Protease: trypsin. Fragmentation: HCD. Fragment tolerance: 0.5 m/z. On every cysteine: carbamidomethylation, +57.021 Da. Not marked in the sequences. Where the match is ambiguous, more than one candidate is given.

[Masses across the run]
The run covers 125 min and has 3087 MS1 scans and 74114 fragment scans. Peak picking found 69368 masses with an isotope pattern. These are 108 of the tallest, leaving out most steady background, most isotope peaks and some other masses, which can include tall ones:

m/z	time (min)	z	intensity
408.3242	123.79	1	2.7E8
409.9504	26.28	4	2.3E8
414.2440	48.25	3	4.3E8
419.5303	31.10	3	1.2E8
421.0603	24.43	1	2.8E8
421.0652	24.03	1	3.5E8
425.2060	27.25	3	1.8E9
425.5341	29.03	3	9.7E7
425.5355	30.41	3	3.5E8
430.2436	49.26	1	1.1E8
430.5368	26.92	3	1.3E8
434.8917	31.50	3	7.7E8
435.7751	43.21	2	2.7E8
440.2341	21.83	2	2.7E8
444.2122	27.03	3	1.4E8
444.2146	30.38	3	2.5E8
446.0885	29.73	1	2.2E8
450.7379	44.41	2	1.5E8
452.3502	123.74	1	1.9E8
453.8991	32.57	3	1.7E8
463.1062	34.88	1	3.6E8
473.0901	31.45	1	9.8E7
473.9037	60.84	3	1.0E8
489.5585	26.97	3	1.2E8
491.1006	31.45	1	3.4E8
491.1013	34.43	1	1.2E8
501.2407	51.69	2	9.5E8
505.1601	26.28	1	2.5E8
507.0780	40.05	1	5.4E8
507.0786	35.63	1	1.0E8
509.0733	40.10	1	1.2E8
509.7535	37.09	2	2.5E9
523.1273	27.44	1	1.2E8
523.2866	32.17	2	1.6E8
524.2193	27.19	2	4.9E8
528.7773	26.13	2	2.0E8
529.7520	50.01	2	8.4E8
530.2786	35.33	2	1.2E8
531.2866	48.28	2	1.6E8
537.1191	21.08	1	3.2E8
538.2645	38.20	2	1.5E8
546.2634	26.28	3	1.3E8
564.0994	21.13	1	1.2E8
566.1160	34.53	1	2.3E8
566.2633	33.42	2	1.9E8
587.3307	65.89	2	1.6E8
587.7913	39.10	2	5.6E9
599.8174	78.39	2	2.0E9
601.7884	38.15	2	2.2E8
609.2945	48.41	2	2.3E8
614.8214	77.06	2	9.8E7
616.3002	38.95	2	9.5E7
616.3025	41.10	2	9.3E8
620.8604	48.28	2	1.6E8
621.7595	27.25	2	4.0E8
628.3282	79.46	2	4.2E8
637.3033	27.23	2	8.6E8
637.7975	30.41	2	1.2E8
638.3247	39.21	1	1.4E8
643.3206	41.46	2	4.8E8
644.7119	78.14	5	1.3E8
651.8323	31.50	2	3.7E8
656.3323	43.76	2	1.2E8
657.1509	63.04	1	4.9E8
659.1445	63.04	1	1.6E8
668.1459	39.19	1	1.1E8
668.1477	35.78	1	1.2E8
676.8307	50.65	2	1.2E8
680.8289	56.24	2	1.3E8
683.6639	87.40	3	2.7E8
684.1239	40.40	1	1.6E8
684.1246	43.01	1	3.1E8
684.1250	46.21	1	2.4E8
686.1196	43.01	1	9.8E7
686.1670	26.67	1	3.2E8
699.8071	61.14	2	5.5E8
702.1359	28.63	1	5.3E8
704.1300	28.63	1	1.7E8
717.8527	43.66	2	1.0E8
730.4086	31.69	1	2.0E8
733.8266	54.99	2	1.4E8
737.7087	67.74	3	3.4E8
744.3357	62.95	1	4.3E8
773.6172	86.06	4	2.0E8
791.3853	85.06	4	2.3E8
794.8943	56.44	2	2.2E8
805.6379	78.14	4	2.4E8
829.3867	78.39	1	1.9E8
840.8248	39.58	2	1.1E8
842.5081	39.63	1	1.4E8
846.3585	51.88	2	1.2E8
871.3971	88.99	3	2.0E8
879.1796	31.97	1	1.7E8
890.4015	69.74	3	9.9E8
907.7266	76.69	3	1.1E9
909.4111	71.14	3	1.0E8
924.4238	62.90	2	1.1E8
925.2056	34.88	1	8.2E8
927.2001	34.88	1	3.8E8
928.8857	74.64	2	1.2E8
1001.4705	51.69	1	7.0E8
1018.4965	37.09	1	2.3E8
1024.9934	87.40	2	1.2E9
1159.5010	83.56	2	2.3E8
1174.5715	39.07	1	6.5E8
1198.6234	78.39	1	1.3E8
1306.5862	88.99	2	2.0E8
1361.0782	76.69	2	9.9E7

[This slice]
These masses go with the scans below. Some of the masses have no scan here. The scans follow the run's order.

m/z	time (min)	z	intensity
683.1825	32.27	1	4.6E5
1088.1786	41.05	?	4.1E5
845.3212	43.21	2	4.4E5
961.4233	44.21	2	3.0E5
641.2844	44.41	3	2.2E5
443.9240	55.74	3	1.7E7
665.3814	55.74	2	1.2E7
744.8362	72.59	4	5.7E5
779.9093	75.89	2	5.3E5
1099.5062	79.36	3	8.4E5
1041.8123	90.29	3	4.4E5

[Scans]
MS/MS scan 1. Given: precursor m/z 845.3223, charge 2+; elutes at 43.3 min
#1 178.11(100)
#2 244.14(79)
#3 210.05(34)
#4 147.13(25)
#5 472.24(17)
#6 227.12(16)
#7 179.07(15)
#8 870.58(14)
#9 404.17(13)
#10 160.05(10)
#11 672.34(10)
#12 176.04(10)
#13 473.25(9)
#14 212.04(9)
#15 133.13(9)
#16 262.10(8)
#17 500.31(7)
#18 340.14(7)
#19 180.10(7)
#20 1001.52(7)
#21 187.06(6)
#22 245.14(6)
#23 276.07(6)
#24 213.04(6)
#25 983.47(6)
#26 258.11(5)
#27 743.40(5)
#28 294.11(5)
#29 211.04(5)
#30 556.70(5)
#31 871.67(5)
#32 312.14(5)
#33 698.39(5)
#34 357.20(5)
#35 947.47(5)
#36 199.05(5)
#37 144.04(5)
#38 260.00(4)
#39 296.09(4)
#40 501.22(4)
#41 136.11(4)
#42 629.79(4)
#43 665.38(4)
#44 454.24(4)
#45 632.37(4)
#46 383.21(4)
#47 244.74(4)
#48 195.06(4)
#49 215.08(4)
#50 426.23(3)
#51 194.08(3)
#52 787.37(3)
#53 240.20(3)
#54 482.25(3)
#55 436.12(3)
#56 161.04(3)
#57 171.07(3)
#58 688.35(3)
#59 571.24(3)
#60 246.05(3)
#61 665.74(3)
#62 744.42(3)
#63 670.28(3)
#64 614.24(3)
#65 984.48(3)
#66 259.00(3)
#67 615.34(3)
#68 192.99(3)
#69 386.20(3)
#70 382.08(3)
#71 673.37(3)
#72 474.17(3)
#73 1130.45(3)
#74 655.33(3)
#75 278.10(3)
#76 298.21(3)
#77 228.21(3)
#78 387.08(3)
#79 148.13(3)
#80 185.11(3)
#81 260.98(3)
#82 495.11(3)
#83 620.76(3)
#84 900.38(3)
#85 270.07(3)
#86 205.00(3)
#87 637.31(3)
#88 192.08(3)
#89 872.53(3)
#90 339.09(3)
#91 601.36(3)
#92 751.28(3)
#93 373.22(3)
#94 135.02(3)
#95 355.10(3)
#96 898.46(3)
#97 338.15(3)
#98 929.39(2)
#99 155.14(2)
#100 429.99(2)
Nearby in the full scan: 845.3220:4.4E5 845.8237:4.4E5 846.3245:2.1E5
Labelled peaks: y1 (147.13) | y2-NH3 (227.12) | y2 (244.14) | b2-H2O (258.11) | b2 (276.07) | b3-H2O (355.10) | b3 (373.22) | y3-H2O (386.20) | y3 (404.17) | b6-H2O (614.24) | y6 (743.40) | y6 13C (744.42) | b9-H2O (929.39)
Rank 1: DCPDGSDEAPEICPQ
Estimated confidence: 99%
Could also be: nothing close

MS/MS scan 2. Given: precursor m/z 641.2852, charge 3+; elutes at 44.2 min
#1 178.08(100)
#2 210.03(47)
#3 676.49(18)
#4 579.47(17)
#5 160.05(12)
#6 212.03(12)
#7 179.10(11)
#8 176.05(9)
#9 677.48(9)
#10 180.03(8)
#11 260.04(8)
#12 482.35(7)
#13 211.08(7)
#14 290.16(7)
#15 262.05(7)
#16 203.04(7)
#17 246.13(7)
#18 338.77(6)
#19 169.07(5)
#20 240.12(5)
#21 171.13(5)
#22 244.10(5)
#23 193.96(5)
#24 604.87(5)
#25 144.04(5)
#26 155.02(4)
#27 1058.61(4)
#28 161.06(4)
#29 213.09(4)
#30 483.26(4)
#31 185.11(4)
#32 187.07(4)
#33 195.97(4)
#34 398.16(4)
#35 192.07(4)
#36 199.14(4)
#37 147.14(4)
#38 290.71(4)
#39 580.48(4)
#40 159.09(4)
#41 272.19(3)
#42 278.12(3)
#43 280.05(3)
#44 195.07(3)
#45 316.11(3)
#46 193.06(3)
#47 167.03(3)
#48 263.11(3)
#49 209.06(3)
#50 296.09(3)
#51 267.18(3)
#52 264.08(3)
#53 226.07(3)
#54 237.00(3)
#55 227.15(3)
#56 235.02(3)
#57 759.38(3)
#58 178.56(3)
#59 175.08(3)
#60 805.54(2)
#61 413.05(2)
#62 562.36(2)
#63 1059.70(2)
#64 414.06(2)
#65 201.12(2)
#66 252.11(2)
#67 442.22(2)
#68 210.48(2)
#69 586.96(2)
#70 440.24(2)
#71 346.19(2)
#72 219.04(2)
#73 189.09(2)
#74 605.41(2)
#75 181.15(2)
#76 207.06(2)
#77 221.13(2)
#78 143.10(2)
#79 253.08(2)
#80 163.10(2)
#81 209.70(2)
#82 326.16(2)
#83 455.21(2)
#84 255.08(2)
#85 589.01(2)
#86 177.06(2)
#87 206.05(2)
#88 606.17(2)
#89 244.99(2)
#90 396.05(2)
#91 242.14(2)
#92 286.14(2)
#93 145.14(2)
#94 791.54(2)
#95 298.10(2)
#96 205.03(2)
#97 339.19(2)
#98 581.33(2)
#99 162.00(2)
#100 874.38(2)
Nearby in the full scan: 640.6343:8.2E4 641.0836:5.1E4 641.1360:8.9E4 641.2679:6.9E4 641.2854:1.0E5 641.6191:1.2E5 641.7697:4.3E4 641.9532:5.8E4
Labelled peaks: y1 (175.08) | b2 (244.10) | y2 (272.19) | y4 (482.35) | y5 (579.47) | y5 13C (580.48) | y6 (676.49) | y6 13C (677.48) | y7 (805.54)
Rank 1: DQPAASDSDDDEPPPLPR
Estimated confidence: 90%
Could also be: nothing close

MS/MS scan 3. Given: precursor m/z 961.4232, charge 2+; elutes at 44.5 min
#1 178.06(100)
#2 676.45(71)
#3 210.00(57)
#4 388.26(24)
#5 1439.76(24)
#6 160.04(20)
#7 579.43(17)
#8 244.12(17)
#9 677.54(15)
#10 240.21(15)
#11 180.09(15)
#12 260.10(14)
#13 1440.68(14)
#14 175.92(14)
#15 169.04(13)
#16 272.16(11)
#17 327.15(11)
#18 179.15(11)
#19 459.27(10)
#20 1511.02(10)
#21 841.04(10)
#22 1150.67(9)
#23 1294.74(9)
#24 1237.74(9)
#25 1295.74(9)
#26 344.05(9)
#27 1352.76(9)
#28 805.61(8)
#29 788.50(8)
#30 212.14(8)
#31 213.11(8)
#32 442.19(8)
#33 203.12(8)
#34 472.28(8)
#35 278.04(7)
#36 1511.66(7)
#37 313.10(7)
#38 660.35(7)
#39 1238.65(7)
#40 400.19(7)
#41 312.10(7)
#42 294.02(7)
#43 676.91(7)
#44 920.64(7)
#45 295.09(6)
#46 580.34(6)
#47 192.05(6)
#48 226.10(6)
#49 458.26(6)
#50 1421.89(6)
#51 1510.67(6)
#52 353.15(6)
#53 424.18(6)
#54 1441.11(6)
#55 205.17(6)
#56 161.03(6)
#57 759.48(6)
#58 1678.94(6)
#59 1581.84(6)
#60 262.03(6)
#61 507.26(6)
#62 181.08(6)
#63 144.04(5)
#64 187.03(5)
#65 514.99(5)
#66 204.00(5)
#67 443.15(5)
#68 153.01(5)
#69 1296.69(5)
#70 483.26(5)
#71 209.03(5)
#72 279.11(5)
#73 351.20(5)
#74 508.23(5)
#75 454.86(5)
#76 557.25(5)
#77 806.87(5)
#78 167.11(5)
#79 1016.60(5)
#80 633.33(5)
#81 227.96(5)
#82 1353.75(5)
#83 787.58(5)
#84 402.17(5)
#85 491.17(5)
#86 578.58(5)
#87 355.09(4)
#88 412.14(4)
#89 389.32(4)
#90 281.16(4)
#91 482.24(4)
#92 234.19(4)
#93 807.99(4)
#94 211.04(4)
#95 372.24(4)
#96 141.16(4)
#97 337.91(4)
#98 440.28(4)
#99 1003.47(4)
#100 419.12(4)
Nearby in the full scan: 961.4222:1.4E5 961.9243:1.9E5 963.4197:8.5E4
Same neutral mass as scan 2, at another charge and at about the same time. Recurring here: scan 2's b2, y2, y4, y5, y6 and y7.
Labelled peaks: b2-H2O (226.10) | b2 (244.12) | y2 (272.16) | y4 (482.24) | b5 (483.26) | y5 (579.43) | y5 13C (580.34) | y6 (676.45) | y7-H2O (787.58) | y7-NH3 (788.50) | y7 (805.61) | y8 (920.64) | y10 (1150.67) | y11 (1237.74) | y11 13C (1238.65) | y12 (1352.76) | y12 13C (1353.75) | y13 (1439.76) | y14 (1511.02) | y15 (1581.84) | y16 (1678.94)
Rank 1: DQPAASDSDDDEPPPLPR
Estimated confidence: 99%
Could also be: nothing close

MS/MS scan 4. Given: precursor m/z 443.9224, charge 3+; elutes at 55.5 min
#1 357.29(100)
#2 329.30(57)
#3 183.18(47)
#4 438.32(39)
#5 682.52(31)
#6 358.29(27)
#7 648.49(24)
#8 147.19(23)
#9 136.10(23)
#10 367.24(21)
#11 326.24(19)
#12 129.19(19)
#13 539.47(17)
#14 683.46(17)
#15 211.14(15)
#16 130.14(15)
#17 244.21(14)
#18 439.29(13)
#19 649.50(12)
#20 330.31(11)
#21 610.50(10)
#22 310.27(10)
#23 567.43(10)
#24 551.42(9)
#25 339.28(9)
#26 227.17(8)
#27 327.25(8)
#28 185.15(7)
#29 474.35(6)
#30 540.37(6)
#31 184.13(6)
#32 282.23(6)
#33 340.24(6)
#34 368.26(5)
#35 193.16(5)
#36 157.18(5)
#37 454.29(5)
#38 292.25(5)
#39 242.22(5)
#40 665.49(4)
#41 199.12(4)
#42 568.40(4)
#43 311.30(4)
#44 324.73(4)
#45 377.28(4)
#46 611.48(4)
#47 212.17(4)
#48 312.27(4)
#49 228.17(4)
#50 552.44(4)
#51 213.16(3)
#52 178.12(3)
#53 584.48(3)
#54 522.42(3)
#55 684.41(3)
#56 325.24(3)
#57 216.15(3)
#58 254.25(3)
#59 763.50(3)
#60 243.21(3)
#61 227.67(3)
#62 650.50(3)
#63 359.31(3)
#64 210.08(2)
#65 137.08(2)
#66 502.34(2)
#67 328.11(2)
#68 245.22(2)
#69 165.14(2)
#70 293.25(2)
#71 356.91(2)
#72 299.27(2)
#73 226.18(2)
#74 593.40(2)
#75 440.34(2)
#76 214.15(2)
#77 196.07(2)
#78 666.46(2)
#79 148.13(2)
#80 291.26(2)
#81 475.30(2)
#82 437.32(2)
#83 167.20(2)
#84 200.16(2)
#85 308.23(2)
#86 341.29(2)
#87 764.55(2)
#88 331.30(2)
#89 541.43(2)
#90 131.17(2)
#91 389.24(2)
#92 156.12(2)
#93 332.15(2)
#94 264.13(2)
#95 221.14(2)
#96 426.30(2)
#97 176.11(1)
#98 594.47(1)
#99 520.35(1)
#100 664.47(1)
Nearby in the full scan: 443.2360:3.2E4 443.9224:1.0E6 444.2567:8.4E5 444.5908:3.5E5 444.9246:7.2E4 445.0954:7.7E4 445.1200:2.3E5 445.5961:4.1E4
Labelled peaks: a1 or y1-H2O (129.19) | imm. Y (136.10) | y1 (147.19) | b2-H2O (226.18) | b2-NH3 (227.17) | b2 (244.21) | y2-H2O (292.25) | y2 (310.27) | y6²⁺ (324.73) | a3 (329.30) | b3-H2O (339.28) | b3 (357.29) | b3 13C (358.29) | y3 (367.24) | y3 13C (368.26) | y4 (438.32) | y4 13C (439.29) | b4 (454.29) | a5 (539.47) | y5 (551.42) | y5 13C (552.44) | b5 (567.43) | b5 13C (568.40) | y6 (648.49) | y6 13C (649.50) | b6 (682.52) | b6 13C (683.46) | y7 (763.50) | y7 13C (764.55)
Rank 1: RSIPLDPIAGYK
Estimated confidence: 99%
Could also be: nothing close

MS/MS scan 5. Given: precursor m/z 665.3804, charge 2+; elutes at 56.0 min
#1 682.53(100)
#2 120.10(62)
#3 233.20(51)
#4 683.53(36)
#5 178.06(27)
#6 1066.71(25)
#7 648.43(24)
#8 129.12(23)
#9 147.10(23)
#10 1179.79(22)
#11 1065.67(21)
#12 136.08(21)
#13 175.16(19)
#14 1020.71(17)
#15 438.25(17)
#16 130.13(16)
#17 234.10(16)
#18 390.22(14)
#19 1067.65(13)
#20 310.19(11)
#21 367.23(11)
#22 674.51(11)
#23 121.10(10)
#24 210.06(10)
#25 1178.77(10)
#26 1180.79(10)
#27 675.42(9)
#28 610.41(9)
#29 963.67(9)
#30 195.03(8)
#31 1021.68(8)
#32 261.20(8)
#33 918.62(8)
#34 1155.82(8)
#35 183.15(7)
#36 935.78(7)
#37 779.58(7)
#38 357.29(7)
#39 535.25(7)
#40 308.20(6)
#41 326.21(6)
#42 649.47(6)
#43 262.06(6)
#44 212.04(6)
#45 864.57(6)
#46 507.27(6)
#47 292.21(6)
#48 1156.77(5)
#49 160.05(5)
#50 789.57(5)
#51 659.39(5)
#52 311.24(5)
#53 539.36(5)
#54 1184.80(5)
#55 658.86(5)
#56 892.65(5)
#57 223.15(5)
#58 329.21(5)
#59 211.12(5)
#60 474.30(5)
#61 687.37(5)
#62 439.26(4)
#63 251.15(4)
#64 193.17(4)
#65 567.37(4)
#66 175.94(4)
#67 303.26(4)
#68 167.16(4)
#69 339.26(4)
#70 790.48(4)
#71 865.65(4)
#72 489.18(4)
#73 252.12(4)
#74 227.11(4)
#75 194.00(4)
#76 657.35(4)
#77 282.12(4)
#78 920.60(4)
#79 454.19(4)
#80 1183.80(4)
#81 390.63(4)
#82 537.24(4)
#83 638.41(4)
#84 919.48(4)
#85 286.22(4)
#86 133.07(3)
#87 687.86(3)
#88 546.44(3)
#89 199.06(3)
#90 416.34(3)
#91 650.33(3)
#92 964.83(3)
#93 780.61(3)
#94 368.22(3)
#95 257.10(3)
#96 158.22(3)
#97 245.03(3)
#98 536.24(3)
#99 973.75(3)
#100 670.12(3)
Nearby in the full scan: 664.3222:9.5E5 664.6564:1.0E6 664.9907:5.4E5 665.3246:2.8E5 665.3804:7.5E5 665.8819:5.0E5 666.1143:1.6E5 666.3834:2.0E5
The same neutral mass as scan 4, at another charge. The peaks in common include scan 4's b3, b5, b6, y1, y2, y3, y4 and y6.
Labelled peaks: a1 or y1-H2O (129.12) | imm. Y (136.08) | y1 (147.10) | b2-NH3 (227.11) | y2-H2O (292.21) | y2 (310.19) | a3 (329.21) | b3-H2O (339.26) | b3 (357.29) | y3 (367.23) | y3 13C (368.22) | b7²⁺ (390.22) | y4 (438.25) | y4 13C (439.26) | a5 (539.36) | b5 (567.37) | y6 (648.43) | y6 13C (649.47) | b6 (682.53) | b6 13C (683.53) | b7 (779.58) | b7 13C (780.61) | a8 (864.57) | b8 (892.65) | b9 (963.67) | b9 13C (964.83) | b10 (1020.71) | b10 13C (1021.68) | b11 (1183.80)
Rank 1: RSIPLDPIAGYK
Estimated confidence: 99%
Could also be: nothing close

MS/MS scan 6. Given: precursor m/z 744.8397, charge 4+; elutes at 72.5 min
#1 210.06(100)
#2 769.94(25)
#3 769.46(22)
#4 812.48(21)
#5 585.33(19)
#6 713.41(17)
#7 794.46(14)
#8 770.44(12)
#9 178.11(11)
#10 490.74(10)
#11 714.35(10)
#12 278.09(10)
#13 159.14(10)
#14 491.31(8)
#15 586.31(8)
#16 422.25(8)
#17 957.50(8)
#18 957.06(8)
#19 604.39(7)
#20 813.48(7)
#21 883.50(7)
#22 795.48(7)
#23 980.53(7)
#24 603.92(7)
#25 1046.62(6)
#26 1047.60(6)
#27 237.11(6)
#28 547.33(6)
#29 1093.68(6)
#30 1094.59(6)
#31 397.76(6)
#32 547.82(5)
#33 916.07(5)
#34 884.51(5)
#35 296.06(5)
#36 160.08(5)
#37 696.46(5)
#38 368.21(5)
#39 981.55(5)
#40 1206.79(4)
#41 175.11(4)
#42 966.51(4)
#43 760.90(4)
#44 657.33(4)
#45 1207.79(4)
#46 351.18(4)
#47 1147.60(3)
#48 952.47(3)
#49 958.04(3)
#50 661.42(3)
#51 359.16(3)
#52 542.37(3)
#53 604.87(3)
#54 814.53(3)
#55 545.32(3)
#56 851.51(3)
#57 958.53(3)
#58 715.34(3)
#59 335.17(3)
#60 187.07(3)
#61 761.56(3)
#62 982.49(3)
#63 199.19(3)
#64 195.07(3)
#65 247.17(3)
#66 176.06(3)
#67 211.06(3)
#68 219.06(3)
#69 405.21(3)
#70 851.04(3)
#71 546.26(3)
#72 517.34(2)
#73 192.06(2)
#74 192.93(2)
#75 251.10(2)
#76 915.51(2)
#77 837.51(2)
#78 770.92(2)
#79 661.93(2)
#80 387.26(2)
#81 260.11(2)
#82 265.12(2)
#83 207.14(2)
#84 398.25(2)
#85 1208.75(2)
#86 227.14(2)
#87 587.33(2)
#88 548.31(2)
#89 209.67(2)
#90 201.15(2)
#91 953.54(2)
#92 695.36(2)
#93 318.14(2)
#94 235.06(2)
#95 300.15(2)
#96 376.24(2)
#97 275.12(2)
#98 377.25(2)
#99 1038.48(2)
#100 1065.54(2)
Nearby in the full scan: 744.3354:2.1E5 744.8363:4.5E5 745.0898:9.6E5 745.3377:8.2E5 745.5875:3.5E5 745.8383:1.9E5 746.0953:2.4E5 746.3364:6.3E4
Labelled peaks: -
Rank 1: none found

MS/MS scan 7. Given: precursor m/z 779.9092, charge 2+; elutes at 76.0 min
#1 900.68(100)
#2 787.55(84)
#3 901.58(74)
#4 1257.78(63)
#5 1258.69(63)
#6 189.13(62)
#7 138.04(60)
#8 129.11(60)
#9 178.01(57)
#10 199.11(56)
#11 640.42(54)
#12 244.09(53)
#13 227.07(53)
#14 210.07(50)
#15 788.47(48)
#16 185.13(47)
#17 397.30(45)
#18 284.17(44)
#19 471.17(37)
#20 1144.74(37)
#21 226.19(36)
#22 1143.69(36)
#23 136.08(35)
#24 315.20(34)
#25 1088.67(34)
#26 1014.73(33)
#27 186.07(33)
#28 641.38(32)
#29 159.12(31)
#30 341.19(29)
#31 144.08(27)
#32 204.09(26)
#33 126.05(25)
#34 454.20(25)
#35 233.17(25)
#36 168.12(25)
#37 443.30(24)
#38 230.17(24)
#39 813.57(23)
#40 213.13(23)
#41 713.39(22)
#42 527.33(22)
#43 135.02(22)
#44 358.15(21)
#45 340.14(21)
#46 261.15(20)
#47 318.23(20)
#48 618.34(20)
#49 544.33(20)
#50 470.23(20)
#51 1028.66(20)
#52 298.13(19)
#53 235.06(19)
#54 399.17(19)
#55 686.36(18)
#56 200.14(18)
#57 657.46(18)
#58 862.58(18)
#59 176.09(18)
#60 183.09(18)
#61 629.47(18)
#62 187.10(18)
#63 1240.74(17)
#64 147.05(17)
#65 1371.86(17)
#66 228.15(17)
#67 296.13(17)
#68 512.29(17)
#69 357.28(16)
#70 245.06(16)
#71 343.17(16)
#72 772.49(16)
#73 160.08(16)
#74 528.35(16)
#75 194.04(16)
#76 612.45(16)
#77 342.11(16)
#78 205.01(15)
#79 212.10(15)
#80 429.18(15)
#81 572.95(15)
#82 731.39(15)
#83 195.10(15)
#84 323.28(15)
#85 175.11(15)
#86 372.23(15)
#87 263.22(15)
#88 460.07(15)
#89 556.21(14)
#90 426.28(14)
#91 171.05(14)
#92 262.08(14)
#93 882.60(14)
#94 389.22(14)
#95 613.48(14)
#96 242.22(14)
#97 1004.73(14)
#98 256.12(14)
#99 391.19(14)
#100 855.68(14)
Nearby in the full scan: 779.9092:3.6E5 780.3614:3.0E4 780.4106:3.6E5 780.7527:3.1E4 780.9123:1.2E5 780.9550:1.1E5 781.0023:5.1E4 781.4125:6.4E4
Labelled peaks: y2 (189.13) | b2-H2O (226.19) | b2 (244.09) | y3-H2O (284.17) | b3-H2O (323.28) | b3 (341.19) | b4 (470.23) | b5 (527.33) | a6 (612.45) | b6 (640.42) | y7 (772.49) | b7 (787.55) | b7 13C (788.47) | b8-H2O (882.60) | b8 (900.68) | b8 13C (901.58) | b9 (1028.66) | b10 (1143.69) | b11-NH3 (1240.74) | b11 (1257.78) | b11 13C (1258.69)
Rank 1: KDPEGLFLQDNIVA
Estimated confidence: 99%
Could also be: nothing close

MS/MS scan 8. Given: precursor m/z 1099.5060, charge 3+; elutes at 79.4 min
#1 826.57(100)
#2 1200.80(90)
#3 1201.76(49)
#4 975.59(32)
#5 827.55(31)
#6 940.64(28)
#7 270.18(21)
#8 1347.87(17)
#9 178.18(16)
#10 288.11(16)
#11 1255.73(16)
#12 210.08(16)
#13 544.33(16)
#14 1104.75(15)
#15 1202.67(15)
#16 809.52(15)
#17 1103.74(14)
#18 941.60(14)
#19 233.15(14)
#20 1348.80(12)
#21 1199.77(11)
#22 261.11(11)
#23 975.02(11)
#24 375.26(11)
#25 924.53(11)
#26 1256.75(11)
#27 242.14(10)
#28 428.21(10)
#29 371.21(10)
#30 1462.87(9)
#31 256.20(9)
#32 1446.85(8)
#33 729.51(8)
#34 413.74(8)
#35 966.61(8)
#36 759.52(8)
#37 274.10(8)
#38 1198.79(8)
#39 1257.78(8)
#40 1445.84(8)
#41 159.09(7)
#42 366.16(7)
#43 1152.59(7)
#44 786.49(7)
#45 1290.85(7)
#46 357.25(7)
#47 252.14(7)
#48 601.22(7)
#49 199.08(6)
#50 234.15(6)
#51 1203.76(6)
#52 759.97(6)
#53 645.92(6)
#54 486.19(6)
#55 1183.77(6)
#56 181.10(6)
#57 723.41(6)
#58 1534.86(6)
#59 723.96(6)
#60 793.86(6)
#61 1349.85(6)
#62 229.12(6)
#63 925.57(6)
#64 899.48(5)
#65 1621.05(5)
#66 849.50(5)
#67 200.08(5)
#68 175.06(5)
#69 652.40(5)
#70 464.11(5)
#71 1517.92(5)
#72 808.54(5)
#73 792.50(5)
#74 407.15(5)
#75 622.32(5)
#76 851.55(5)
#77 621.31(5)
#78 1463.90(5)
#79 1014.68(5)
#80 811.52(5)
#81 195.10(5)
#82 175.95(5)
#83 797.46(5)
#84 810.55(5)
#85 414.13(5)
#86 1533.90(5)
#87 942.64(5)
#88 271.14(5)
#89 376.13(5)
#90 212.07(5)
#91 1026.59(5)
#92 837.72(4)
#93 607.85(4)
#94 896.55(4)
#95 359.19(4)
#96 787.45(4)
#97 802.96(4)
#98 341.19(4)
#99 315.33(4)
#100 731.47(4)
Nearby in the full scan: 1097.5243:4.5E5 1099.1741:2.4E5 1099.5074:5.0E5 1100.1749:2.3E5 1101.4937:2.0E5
Labelled peaks: imm. W (159.09) | a3 (261.11) | y2-H2O (270.18) | y2 (288.11) | y8²⁺ (413.74) | y5 (544.33) | b11²⁺ (645.92) | y7 (729.51) | b13²⁺ (759.97) | y8-H2O (808.54) | y8-NH3 (809.52) | y8-NH3 13C (810.55) | y8 (826.57) | y8 13C (827.55) | y9 (940.64) | y9 13C (941.60) | b18-H2O²⁺ (966.61) | b18²⁺ (975.59) | y10 (1103.74) | y11-NH3 (1183.77) | y11 (1200.80) | y11 13C (1201.76) | b11 (1290.85) | y12 (1347.87) | y12 13C (1348.80) | y13 (1462.87) | y13 13C (1463.90) | y14 (1533.90) | y15 (1621.05)
Rank 1: (carb)-SSATDPWHLDHLDSASADFPYNPGQGQAIR
Estimated confidence: 70%
Could also be: nothing close

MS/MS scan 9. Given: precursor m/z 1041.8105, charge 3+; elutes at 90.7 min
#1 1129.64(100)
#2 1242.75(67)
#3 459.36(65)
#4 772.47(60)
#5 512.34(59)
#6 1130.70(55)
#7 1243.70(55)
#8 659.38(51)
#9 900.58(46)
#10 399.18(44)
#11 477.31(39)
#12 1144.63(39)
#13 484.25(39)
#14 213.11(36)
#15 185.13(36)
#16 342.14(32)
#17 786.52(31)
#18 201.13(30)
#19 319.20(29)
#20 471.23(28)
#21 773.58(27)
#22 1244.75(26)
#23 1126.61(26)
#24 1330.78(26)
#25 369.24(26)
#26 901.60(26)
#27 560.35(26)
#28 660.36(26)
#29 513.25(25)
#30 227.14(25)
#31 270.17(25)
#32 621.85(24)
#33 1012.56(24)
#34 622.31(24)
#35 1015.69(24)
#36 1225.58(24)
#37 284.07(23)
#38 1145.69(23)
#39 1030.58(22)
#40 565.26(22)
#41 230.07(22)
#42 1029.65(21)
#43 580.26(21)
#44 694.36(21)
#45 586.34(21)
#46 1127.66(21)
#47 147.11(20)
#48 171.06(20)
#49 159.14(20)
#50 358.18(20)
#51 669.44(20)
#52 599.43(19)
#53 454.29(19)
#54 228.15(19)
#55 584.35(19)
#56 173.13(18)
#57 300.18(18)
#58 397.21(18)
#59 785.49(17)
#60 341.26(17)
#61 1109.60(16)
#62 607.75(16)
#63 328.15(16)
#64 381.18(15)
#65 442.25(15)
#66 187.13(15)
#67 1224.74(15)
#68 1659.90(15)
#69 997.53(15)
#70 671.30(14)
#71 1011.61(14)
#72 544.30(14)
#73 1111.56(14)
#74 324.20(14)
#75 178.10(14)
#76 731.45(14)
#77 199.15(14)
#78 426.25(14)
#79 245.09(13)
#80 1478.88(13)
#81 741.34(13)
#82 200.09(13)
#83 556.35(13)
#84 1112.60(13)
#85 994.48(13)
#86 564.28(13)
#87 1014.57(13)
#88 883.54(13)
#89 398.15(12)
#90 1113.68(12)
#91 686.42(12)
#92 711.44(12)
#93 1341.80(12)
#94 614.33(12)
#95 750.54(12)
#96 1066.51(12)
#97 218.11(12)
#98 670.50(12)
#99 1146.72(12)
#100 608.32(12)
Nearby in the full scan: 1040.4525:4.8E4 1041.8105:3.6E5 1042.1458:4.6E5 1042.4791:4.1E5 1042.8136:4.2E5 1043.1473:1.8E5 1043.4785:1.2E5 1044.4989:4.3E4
Labelled peaks: y1 (147.11) | a2 (185.13) | b2 (213.11) | y2 (218.11) | y3 (319.20) | b3-H2O (324.20) | b3 (342.14) | b4-H2O (381.18) | b4 (399.18) | b5 (512.34) | b5 13C (513.25) | b6 (659.38) | b6 13C (660.36) | b7 (772.47) | b7 13C (773.58) | b8 (900.58) | b8 13C (901.60) | b9-H2O (997.53) | b9 (1015.69) | b10-H2O (1111.56) | b10 (1129.64) | b10 13C (1130.70) | b11 (1242.75) | b11 13C (1243.70) | b12 (1341.80)
Rank 1: DPEGLFLQDNIVAEFSVDENGHM(ox)CATAK
Estimated confidence: 98%
Could also be: nothing close

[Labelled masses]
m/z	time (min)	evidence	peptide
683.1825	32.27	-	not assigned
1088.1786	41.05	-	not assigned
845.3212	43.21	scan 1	DCPDGSDEAPEICPQ
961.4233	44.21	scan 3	DQPAASDSDDDEPPPLPR
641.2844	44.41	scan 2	DQPAASDSDDDEPPPLPR
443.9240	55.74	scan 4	RSIPLDPIAGYK
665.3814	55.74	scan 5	RSIPLDPIAGYK
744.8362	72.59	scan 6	not assigned
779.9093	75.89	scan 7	KDPEGLFLQDNIVA
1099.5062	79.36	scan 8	(carb)-SSATDPWHLDHLDSASADFPYNPGQGQAIR (uncertain)
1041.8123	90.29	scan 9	DPEGLFLQDNIVAEFSVDENGHM(ox)CATAK